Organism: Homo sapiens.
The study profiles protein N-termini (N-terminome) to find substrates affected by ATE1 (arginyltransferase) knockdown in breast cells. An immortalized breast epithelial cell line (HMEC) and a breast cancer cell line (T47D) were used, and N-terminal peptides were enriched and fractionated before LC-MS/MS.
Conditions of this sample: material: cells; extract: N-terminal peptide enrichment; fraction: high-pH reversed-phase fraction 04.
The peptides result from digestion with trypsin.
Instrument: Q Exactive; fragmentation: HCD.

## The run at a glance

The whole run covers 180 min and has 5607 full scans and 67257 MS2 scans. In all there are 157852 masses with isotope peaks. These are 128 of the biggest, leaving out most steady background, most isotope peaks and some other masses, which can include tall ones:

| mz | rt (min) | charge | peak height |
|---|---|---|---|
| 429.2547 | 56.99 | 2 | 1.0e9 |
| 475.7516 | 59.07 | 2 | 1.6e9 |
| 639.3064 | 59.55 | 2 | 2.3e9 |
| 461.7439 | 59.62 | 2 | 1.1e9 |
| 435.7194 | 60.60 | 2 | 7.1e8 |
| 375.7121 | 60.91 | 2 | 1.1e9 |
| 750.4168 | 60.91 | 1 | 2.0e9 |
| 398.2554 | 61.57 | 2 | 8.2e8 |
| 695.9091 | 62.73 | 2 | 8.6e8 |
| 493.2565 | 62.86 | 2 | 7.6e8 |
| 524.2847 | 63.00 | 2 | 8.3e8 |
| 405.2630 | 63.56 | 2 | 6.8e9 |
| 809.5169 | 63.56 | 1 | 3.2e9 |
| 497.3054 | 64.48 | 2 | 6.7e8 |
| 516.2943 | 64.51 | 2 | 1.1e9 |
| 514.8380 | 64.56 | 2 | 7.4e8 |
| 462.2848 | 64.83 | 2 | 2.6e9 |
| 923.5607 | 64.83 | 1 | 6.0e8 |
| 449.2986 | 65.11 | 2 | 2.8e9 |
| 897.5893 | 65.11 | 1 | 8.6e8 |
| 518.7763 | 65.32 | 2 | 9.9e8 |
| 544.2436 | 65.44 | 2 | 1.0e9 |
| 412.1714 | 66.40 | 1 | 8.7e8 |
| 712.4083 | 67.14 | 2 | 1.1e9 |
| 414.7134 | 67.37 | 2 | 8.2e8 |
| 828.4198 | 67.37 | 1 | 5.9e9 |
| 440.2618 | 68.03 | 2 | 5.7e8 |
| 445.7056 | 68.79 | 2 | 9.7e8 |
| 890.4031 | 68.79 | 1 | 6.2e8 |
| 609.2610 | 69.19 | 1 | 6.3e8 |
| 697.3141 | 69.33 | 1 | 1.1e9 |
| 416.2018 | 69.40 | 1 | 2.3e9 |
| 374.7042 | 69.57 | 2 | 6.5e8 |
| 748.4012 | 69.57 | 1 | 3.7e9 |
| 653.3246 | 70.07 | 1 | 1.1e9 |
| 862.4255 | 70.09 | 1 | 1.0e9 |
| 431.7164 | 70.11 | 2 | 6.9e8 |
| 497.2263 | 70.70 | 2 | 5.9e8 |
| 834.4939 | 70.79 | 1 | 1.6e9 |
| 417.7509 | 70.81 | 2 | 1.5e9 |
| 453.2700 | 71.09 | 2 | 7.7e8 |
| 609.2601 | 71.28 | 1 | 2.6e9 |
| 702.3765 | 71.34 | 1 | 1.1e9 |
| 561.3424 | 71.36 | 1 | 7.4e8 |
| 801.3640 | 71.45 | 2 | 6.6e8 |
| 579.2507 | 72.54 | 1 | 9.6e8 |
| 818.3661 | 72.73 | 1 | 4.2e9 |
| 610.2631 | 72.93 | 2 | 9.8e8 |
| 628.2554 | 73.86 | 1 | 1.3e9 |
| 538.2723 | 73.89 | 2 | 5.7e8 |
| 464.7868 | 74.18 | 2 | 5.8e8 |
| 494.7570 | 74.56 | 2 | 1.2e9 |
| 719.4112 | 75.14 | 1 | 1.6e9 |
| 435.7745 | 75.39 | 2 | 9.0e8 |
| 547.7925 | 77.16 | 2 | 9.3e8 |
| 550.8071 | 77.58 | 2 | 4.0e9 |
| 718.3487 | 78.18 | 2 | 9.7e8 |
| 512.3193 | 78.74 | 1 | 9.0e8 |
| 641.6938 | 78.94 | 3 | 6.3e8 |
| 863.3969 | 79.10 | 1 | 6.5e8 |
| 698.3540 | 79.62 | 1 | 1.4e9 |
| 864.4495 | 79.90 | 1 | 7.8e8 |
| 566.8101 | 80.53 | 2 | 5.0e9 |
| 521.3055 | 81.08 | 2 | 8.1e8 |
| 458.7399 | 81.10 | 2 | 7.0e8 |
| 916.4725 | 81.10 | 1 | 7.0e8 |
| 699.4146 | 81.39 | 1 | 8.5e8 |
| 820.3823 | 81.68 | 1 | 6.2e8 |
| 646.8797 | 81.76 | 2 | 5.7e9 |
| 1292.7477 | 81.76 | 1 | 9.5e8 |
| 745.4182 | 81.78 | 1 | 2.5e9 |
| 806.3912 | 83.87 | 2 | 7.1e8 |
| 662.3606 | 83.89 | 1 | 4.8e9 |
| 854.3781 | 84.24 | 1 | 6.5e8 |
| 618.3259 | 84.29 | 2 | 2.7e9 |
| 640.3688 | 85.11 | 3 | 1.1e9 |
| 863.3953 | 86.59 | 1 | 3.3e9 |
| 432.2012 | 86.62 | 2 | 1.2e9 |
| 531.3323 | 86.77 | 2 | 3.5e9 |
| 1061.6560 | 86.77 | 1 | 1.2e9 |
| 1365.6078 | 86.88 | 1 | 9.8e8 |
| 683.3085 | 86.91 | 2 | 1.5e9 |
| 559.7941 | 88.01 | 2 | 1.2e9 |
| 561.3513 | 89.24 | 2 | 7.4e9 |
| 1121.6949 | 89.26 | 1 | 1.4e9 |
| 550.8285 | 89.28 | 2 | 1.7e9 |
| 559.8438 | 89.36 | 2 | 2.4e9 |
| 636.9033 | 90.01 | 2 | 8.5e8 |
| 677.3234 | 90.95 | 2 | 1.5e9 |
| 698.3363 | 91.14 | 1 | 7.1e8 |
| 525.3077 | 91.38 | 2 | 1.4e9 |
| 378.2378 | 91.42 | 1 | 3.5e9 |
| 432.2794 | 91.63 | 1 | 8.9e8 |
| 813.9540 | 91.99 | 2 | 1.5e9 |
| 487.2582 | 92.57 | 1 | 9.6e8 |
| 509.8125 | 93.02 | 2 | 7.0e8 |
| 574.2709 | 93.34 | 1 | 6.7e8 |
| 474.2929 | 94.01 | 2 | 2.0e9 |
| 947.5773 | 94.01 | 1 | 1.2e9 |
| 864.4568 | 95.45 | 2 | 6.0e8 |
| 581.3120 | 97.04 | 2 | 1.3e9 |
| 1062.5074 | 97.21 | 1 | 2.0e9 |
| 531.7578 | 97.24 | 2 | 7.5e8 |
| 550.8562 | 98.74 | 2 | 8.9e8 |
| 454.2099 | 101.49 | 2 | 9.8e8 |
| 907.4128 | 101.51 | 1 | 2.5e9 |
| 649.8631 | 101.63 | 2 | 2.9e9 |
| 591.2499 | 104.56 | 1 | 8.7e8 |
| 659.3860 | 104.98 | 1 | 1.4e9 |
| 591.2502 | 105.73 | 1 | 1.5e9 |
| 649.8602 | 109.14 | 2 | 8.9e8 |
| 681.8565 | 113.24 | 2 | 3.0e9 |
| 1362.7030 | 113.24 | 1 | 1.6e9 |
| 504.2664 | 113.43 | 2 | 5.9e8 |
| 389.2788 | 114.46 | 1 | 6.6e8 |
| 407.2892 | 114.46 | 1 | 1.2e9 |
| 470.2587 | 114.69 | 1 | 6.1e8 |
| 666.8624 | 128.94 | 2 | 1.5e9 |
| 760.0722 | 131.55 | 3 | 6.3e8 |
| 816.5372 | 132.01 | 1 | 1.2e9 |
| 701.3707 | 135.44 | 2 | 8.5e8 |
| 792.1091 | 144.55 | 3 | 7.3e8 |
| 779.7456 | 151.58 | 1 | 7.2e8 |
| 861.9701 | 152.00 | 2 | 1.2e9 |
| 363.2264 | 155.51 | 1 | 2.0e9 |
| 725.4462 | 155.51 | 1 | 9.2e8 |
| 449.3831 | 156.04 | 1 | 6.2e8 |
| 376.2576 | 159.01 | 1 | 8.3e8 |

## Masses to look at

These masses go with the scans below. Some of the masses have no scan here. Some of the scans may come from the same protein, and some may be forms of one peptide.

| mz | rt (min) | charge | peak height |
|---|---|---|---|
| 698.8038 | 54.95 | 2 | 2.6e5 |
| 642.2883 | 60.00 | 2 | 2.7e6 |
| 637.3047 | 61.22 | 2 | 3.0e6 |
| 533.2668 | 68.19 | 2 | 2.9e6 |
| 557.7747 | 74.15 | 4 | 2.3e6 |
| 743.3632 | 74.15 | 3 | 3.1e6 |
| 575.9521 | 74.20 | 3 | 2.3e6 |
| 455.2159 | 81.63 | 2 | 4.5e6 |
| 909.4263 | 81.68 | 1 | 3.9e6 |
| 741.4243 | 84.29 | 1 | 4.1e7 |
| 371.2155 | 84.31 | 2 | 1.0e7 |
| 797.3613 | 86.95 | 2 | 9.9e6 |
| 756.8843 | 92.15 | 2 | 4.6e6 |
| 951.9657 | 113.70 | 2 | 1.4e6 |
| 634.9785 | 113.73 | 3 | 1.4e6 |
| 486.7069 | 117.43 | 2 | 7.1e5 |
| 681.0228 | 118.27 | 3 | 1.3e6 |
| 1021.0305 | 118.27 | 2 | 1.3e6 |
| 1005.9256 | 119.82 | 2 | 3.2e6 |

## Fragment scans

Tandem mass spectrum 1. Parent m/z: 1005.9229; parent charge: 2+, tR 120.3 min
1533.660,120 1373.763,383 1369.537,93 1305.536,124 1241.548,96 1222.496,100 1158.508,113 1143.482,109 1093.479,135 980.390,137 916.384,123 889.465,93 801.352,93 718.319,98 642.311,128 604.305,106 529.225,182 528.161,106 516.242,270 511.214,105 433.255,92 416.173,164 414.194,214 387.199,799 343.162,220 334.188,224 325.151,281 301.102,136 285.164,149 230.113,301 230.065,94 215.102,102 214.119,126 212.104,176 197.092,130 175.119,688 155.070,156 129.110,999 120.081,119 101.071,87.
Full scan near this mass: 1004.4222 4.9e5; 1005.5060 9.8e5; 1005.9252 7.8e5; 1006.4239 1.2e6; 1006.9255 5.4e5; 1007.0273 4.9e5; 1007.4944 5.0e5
Assigned peaks: 175.119 y1 +R, 387.199 y3 +PD, 516.242 y4 +E, 718.319 y6 +AM, 980.390 y8 +DM[Oxidation], 1369.537 y11 +M[Oxidation]EL, 215.102 b2 +[Acetyl]-AT, 343.162 b3 +Q, 414.194 b4 +A, 529.225 b5 +D, 642.311 b6 +L, 801.352 y7-CH4SO, 916.384 y8-CH4SO, 1158.508 y10-CH4SO, 1533.660 y13-CH4SO, 197.092 b2-H2O, 325.151 b3-H2O, 511.214 b5-H2O, 212.104 int(TQ-H2O), 230.113 int(TQ), 101.071 immonium Q
Suggested sequence: [Acetyl]-ATQADLM[Oxidation]ELDM[Oxidation]AMEPDR [very high, 98%]

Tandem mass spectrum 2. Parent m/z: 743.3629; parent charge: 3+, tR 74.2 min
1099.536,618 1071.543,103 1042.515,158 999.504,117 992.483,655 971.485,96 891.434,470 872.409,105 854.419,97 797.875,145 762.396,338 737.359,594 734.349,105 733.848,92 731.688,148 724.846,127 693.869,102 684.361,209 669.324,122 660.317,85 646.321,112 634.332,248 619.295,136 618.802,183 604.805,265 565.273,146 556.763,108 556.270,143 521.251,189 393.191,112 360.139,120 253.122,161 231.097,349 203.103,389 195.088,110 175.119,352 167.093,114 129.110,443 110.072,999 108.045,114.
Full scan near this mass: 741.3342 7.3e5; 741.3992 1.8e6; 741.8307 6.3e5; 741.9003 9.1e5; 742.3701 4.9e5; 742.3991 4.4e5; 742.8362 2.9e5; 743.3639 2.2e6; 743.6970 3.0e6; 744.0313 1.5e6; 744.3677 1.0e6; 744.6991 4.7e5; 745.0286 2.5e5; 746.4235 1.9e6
Assigned peaks: 175.119 y1 +R, 393.191 y3 +MS, 521.251 y4 +Q, 634.332 y5 +L, 762.396 y6 +Q, 891.434 y7 +E, 992.483 y8 +T, 565.273 y9 2+ +H, 231.097 b2 +TE, 360.139 b3 +E, 872.409 b7, 971.485 b8 +V, 1042.515 b9 +A, 1099.536 b10 +G, 618.802 b11 2+ +H, 669.324 b12 2+ +T, 733.848 b13 2+ +E, 797.875 b14 2+ +Q, 854.419 b15 2+ +L, 556.270 y9-H2O 2+, 556.763 y9-NH3 2+, 734.349 y13-H2O 2+, 660.317 b12-H2O 2+, 724.846 b13-H2O 2+, 203.103 a2, 1071.543 a10, 737.359 prec-H2O 3+, 167.093 int(GH-CO), 195.088 int(GH), 110.072 immonium H
Suggested sequence: TEELNREVAGHTEQLQMSR [very high, 99%]

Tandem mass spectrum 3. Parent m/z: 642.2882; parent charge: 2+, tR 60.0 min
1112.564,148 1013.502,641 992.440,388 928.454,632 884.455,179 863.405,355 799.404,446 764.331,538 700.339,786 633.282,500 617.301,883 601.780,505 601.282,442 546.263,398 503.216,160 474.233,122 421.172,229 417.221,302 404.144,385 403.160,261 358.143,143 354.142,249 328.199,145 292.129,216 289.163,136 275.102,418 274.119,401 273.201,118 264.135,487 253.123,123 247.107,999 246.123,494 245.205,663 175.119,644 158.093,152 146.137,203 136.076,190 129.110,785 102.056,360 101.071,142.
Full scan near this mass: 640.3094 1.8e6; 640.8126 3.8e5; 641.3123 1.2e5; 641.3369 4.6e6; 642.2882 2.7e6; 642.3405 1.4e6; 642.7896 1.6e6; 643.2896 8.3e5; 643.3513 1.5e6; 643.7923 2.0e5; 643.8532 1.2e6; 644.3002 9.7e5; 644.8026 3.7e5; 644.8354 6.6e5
Assigned peaks: 175.119 y1 +R, 289.163 y2 +N, 417.221 y3 +Q, 546.263 y4 +E, 617.301 y5 +A, 764.331 y6 +M[Oxidation], 863.405 y7 +V, 992.440 y8 +E, 292.129 b2 +QY, 421.172 b3 +E, 158.093 y1-NH3, 700.339 y6-CH4SO, 799.404 y7-CH4SO, 928.454 y8-CH4SO, 274.119 b2-H2O, 275.102 b2-NH3, 403.160 b3-H2O, 404.144 b3-NH3, 503.216 b4-NH3, 101.071 a1, 264.135 a2, 633.282 prec-H2O 2+, 102.056 immonium E, 136.076 immonium Y
Suggested sequence: QYEVM[Oxidation]AEQNR [very high, 99%]

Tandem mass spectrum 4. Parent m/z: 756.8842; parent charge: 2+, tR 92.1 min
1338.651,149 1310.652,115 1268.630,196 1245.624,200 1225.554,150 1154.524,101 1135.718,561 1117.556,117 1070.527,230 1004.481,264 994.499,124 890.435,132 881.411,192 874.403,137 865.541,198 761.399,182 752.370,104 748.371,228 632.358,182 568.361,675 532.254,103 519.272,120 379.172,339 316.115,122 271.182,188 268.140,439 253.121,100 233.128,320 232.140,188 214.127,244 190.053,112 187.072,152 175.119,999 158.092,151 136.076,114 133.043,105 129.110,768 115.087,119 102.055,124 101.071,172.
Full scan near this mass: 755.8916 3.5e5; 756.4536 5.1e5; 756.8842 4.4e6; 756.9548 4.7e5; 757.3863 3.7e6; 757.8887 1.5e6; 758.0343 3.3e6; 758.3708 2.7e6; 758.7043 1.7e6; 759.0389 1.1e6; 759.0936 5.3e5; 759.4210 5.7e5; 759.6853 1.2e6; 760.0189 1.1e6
Assigned peaks: 175.119 y1 +R, 519.272 y4 +C[Carbamidomethyl]AL, 632.358 y5 +L, 761.399 y6 +E, 890.435 y7 +E, 1004.481 y8 +N, 1117.556 y9 +L, 1245.624 y10 +Q, 268.140 b2 +[Gln->pyro-Glu]-QR, 752.370 b6, 881.411 b7 +E, 994.499 b8 +L, 1154.524 b9 +C[Carbamidomethyl], 1225.554 b10 +A, 1338.651 b11 +L, 158.092 y1-NH3, 379.172 b3-NH3, 1310.652 a11, 748.371 prec-NH3 2+, 101.071 immonium Q, 102.055 immonium E, 133.043 immonium C(cam)
Suggested sequence: [Gln->pyro-Glu]-QRQLNEELC[Carbamidomethyl]ALR [very high, 99%]

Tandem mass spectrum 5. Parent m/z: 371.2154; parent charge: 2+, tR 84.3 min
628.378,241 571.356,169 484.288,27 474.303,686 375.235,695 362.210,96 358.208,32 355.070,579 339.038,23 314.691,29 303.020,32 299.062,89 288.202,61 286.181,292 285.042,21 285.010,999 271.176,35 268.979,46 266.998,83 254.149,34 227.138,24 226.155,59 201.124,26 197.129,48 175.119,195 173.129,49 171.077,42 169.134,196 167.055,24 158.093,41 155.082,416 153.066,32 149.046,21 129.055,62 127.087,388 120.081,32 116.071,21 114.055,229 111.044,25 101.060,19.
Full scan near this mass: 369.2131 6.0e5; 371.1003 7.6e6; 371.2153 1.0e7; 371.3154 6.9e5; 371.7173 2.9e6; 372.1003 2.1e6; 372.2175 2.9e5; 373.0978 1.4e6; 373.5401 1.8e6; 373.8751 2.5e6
Assigned peaks: 175.119 y1 +R, 288.202 y2 +L, 375.235 y3 +S, 474.303 y4 +V, 571.356 y5 +P, 286.181 y5 2+, 628.378 y6 +G, 314.691 y6 2+, 114.055 b1 +[Acetyl]-A, 171.077 b2 +G, 158.093 y1-NH3, 271.176 y2-NH3, 358.208 y3-NH3, 153.066 b2-H2O, 362.210 prec-H2O 2+, 127.087 int(GP-CO), 155.082 int(GP), 169.134 int(PV-CO), 173.129 int(SL-CO), 197.129 int(PV), 201.124 int(SL), 254.149 int(GPV)
Suggested sequence: [Acetyl]-AGPVSLR [very high, 99%]

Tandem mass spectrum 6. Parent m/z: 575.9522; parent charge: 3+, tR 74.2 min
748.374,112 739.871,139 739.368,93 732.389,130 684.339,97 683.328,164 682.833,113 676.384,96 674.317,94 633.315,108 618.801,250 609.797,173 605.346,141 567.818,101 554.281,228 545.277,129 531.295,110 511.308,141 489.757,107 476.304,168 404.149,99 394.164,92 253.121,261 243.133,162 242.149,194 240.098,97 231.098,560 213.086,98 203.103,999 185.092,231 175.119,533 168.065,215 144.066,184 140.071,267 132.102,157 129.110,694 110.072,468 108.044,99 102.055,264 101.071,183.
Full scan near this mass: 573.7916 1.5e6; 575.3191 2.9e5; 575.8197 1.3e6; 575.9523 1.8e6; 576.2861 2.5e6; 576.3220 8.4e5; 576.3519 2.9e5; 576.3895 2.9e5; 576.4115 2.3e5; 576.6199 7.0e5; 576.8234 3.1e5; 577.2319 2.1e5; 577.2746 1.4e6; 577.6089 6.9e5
Against scan 2, the neutral mass is about 502.23 Da lighter. The peaks in common include scan 2's b2 and b11 2+. Shifted by that mass: that scan's y5 to 132.102 (y1 here).
Assigned peaks: 132.102 y1 +L, 748.374 y13 2+, 231.098 b2 +TE, 618.801 b11 2+, 242.149 y2-H2O, 243.133 y2-NH3, 739.368 y13-H2O 2+, 739.871 y13-NH3 2+, 213.086 b2-H2O, 609.797 b11-H2O 2+, 203.103 a2, 101.071 immonium Q, 102.055 immonium E, 110.072 immonium H
Suggested sequence: TEELNREVAGHTEQL [high, 85%]

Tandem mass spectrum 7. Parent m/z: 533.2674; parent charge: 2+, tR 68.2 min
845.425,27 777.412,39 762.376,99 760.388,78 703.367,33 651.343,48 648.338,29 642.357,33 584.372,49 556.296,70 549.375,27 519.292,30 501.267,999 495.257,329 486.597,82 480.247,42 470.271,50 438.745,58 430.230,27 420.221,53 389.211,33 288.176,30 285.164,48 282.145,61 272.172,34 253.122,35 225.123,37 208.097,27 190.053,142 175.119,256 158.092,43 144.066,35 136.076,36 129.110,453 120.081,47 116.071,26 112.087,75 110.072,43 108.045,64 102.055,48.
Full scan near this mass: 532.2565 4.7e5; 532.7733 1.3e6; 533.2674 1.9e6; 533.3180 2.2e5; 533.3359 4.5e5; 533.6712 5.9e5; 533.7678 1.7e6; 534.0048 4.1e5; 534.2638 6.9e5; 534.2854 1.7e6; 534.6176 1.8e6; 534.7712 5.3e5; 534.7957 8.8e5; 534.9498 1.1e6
Assigned peaks: 175.119 y1 +R, 777.412 y7, 389.211 y7 2+, 438.745 y8 2+ +V, 190.053 b1 +[Acetyl]-M[Oxidation], 158.092 y1-NH3, 556.296 y5-NH3, 703.367 y6-NH3, 760.388 y7-NH3, 430.230 y8-NH3 2+, 225.123 b2-CH4SO, 282.145 b3-CH4SO, 501.267 prec-CH4SO 2+, 112.087 immonium R-NH3, 120.081 immonium F
Suggested sequence: [Acetyl]-M[Oxidation]VGFGANRR [low, 40%]

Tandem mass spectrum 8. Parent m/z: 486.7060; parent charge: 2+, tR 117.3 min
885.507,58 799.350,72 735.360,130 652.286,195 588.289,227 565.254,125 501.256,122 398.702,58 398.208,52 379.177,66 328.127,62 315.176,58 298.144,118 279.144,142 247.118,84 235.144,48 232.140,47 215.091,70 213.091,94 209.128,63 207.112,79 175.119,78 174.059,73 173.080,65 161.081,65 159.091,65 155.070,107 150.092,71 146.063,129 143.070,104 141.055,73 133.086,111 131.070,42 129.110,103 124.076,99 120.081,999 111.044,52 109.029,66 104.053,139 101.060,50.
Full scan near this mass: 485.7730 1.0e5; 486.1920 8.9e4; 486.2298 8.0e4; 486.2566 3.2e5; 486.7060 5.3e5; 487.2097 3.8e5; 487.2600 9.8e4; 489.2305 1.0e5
Assigned peaks: 175.119 y1 +R, 232.140 y2 +G, 379.177 y3 +M[Oxidation], 565.254 y4 +W, 652.286 y5 +S, 799.350 y6 +F, 174.059 b1 +[Acetyl]-M, 315.176 y3-CH4SO, 501.256 y4-CH4SO, 588.289 y5-CH4SO, 735.360 y6-CH4SO, 146.063 a1, 104.053 immonium M, 120.081 immonium F, 159.091 immonium W
Suggested sequence: [Acetyl]-MFSWM[Oxidation]GR [very high, 99%]

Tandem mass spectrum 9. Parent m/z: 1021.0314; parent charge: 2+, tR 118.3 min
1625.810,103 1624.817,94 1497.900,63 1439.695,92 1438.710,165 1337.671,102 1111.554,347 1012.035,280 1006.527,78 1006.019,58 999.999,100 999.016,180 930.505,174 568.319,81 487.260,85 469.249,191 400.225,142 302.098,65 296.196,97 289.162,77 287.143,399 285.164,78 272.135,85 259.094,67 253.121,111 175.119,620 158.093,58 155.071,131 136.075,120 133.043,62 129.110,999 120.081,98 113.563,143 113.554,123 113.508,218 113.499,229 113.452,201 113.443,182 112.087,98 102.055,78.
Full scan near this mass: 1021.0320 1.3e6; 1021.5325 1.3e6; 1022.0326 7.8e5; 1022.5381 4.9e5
Assigned peaks: 175.119 y1 +R, 289.162 y2 +N, 1111.554 y10, 287.143 b2 +[Acetyl]-ML, 400.225 b3 +L, 487.260 b4 +S, 930.505 b8, 158.093 y1-NH3, 272.135 y2-NH3, 1337.671 y12-NH3, 1438.710 y13-NH3, 1624.817 y15-NH3, 469.249 b4-H2O, 568.319 b5-H2O, 1012.035 prec-H2O 2+, 112.087 immonium R-NH3, 120.081 immonium F, 136.075 immonium Y, 1625.810 y15-NH3 13C
Suggested sequence: [Acetyl]-MLLSVTSRPGISTFGYNR [high, 90%]

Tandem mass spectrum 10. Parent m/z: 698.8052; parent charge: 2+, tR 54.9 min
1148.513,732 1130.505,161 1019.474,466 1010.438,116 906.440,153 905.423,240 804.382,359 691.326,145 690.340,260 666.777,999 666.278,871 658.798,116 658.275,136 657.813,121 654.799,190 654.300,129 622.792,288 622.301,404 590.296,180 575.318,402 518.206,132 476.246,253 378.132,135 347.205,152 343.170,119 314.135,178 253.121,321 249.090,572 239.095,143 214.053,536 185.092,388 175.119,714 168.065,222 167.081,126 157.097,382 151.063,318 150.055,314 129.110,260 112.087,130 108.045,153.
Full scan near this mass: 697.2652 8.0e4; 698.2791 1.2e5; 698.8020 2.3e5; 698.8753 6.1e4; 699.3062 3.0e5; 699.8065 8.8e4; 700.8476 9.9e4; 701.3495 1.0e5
Assigned peaks: 175.119 y1 +R, 347.205 y3 +TA, 476.246 y4 +E, 575.318 y5 +V, 690.340 y6 +D, 804.382 y7 +N, 905.423 y8 +T, 1019.474 y9 +N, 1148.513 y10 +Q[Deamidated], 249.090 b2 +TM[Oxidation], 378.132 b3 +Q[Deamidated], 1130.505 y10-H2O, 185.092 b2-CH4SO, 314.135 b3-CH4SO, 112.087 immonium R-NH3
Suggested sequence: TM[Oxidation]Q[Deamidated]NTNDVETAR [very high, 99%]

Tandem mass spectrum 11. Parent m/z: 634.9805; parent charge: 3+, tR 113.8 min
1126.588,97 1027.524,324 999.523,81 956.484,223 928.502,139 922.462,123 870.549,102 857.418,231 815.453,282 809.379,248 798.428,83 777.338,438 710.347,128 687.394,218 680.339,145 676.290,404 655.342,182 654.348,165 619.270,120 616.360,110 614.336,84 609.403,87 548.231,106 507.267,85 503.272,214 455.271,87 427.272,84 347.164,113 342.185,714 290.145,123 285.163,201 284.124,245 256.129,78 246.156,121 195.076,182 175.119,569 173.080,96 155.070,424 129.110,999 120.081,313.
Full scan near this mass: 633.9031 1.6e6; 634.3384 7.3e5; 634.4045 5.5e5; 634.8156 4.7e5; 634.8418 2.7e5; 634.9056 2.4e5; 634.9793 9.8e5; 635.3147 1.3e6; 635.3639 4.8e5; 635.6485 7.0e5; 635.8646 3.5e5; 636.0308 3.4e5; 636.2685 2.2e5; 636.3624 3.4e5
Assigned peaks: 175.119 y1 +R, 290.145 y2 +D, 548.231 y4 +EE, 619.270 y5 +A, 676.290 y6 +G, 777.338 y7 +T, 710.347 b6, 857.418 b7 +F, 956.484 b8 +V, 1027.524 b9 +A, 1126.588 b10 +V, 347.164 b6-NH3 2+, 284.124 a3, 999.523 a9, 120.081 immonium F
Suggested sequence: [Gln->pyro-Glu]-QEALREFVAVTGAEEDR [very high, 99%]

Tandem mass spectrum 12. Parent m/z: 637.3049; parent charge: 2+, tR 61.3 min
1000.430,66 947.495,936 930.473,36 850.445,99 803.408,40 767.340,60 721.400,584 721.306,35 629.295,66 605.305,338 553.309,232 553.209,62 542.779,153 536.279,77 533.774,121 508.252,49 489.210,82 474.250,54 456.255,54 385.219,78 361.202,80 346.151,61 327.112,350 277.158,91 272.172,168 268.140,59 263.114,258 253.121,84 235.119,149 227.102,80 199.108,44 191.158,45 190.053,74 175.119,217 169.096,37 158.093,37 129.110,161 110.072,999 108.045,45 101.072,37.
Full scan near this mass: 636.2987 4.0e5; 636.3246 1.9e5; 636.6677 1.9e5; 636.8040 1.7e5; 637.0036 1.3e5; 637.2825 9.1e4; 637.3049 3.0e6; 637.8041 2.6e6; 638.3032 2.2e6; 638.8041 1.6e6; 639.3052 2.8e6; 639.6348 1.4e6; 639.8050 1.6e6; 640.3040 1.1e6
Assigned peaks: 175.119 y1 +R, 456.255 y4 +PPS, 553.309 y5 +P, 277.158 y5 2+, 721.400 y7 +PA, 361.202 y7 2+, 850.445 y8 +E, 947.495 y9 +P, 474.250 y9 2+, 542.779 y10 2+ +H, 190.053 b1 +[Acetyl]-M[Oxidation], 327.112 b2 +H, 553.209 b4 +PE, 721.306 b6 +PA, 158.093 y1-NH3, 536.279 y5-NH3, 930.473 y9-NH3, 533.774 y10-H2O 2+, 263.114 b2-CH4SO, 489.210 b4-CH4SO, 605.305 prec-CH4SO 2+, 169.096 int(PA), 199.108 int(PE-CO), 227.102 int(PE), 235.119 int(HP), 110.072 immonium H
Suggested sequence: [Acetyl]-M[Oxidation]HPEPAPPPSR [very high, 99%]

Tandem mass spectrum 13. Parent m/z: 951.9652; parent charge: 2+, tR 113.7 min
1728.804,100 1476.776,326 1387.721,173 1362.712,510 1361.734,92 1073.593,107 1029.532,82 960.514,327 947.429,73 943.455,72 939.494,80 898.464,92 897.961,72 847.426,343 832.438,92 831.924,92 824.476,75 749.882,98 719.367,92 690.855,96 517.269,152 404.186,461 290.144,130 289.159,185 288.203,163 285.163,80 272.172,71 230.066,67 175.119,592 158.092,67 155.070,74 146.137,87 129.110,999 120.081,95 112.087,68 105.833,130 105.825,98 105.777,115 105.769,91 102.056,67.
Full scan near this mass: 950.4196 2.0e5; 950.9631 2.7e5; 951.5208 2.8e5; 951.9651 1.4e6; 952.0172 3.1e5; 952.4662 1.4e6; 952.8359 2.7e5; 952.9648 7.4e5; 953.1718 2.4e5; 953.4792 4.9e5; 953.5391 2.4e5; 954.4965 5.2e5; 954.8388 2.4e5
Assigned peaks: 175.119 y1 +R, 290.144 y2 +D, 947.429 y9, 831.924 y15 2+, 1728.804 b16, 158.092 y1-NH3, 943.455 prec-NH3 2+, 102.056 immonium E, 112.087 immonium R-NH3, 120.081 immonium F
Suggested sequence: [Gln->pyro-Glu]-QEALREFVAVTGAEEDR [high, 90%]

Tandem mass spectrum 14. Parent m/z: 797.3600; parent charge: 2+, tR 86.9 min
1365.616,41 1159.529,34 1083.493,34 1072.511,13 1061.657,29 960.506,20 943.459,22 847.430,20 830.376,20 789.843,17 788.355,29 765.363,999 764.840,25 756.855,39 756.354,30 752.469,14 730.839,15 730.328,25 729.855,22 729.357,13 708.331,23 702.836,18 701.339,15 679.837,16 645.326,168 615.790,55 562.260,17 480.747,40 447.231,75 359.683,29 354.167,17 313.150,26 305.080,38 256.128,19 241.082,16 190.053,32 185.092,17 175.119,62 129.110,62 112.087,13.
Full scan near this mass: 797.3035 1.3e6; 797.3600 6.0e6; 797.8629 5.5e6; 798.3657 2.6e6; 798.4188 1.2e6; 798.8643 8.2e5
Assigned peaks: 175.119 y1 +R, 447.231 y4 +NTG, 562.260 y5 +D, 359.683 y6 2+ +R, 480.747 y8 2+ +LE, 645.326 y11 2+ +LSE, 702.836 y12 2+ +D, 190.053 b1 +[Acetyl]-M[Oxidation], 305.080 b2 +D, 701.339 y6-NH3, 830.376 y7-NH3, 943.459 y8-NH3, 1072.511 y9-NH3, 1159.529 y10-NH3, 241.082 b2-CH4SO, 354.167 b3-CH4SO, 1083.493 b9-CH4SO, 765.363 prec-CH4SO 2+, 788.355 prec-H2O 2+, 112.087 immonium R-NH3
Suggested sequence: [Acetyl]-M[Oxidation]DLSELERDNTGR [very high, 99%]

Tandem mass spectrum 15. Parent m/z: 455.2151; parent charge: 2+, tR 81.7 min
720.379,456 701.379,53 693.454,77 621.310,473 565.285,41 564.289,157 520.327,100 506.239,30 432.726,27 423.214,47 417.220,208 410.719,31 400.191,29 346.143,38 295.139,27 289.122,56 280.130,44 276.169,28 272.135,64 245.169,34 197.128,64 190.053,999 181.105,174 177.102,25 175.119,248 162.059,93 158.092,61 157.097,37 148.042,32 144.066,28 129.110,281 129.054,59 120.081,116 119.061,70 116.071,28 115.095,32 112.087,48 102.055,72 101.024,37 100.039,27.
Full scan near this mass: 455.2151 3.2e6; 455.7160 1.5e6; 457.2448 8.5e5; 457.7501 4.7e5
Assigned peaks: 175.119 y1 +R, 417.220 y4 +GAN, 564.289 y5 +F, 621.310 y6 +G, 720.379 y7 +V, 190.053 b1 +[Acetyl]-M[Oxidation], 289.122 b2 +V, 346.143 b3 +G, 158.092 y1-NH3, 272.135 y2-NH3, 400.191 y4-NH3, 162.059 a1, 423.214 prec-CH4SO 2+, 157.097 int(VG), 112.087 immonium R-NH3, 120.081 immonium F
Suggested sequence: [Acetyl]-M[Oxidation]VGFGANR [very high, 99%]

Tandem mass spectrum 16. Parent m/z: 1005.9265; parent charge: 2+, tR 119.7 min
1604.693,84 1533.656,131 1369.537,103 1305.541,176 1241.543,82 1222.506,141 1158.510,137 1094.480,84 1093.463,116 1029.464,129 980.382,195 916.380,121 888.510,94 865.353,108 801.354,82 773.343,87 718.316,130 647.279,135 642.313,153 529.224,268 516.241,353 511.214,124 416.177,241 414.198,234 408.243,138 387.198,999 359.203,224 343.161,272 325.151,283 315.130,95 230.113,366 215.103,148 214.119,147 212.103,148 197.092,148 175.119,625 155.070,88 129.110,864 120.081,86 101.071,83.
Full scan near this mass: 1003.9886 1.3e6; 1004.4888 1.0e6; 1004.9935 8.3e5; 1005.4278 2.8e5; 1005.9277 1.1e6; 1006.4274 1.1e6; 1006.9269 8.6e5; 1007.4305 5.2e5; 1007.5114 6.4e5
Same precursor as scan 1. The peaks in common include that scan's b5, b6, y1, y3, y4, y6, y8 and y11.
Assigned peaks: 175.119 y1 +R, 387.198 y3 +PD, 516.241 y4 +E, 647.279 y5 +M, 718.316 y6 +A, 865.353 y7 +M[Oxidation], 980.382 y8 +D, 1093.463 y9 +L, 1222.506 y10 +E, 1369.537 y11 +M[Oxidation], 215.103 b2 +[Acetyl]-AT, 343.161 b3 +Q, 414.198 b4 +A, 529.224 b5 +D, 642.313 b6 +L, 801.354 y7-CH4SO, 916.380 y8-CH4SO, 1029.464 y9-CH4SO, 1158.510 y10-CH4SO, 1305.541 y11-CH4SO, 1533.656 y13-CH4SO, 1604.693 y14-CH4SO, 197.092 b2-H2O, 325.151 b3-H2O, 511.214 b5-H2O, 212.103 int(TQ-H2O), 230.113 int(TQ), 315.130 int(QAD), 416.177 int(TQAD), 101.071 immonium Q
Suggested sequence: [Acetyl]-ATQADLM[Oxidation]ELDM[Oxidation]AMEPDR [very high, 99%]

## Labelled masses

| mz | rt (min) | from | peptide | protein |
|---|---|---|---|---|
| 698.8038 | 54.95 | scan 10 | TM[Oxidation]Q[Deamidated]NTNDVETAR | CTNNB1 |
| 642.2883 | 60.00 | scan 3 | QYEVM[Oxidation]AEQNR | KRT19 (or a close relative) |
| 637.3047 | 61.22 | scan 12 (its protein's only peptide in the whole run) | [Acetyl]-M[Oxidation]HPEPAPPPSR | ORAI1 (rests on one peptide) |
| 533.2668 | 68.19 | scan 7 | [Acetyl]-M[Oxidation]VGFGANRR (only a guess) | GOLM2, if the peptide is right |
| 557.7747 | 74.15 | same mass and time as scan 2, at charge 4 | TEELNREVAGHTEQLQMSR | KRT19 (or a close relative) |
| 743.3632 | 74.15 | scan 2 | TEELNREVAGHTEQLQMSR | KRT19 (or a close relative) |
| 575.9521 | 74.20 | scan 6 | TEELNREVAGHTEQL | KRT19 (or a close relative) |
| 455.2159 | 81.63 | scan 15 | [Acetyl]-M[Oxidation]VGFGANR | GOLM2 |
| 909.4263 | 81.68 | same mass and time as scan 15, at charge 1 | [Acetyl]-M[Oxidation]VGFGANR | GOLM2 |
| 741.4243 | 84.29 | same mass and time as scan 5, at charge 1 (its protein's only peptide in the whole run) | [Acetyl]-AGPVSLR | SMG8 (rests on one peptide) |
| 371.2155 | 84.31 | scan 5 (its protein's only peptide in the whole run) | [Acetyl]-AGPVSLR | SMG8 (rests on one peptide) |
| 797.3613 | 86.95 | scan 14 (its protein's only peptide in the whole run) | [Acetyl]-M[Oxidation]DLSELERDNTGR | RNASEH2A (rests on one peptide) |
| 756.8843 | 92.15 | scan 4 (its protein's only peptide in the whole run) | [Gln->pyro-Glu]-QRQLNEELC[Carbamidomethyl]ALR | WWC3 (rests on one peptide) |
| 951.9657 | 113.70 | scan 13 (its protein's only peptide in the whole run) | [Gln->pyro-Glu]-QEALREFVAVTGAEEDR | NSFL1C (rests on one peptide) |
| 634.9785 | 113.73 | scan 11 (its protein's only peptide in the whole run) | [Gln->pyro-Glu]-QEALREFVAVTGAEEDR | NSFL1C (rests on one peptide) |
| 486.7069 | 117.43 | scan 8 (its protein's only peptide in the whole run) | [Acetyl]-MFSWM[Oxidation]GR | EHD4 (rests on one peptide) |
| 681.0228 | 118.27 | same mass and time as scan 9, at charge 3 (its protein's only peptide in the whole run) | [Acetyl]-MLLSVTSRPGISTFGYNR | RBMS2 (rests on one peptide) |
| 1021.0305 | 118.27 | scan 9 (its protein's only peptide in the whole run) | [Acetyl]-MLLSVTSRPGISTFGYNR | RBMS2 (rests on one peptide) |
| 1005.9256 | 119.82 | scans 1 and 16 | [Acetyl]-ATQADLM[Oxidation]ELDM[Oxidation]AMEPDR | CTNNB1 |

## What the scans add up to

- Scans 1, 10 and 16: 2 peptides of Catenin beta-1 (CTNNB1, P35222). These scans cover residues 2-18 and 201-212 of its 781 residues.
- Scans 2, 3 and 6: 3 peptides of Keratin, type I cytoskeletal 19 (KRT19, P08727). These scans cover residues 255-264 and 275-293 of its 400 residues.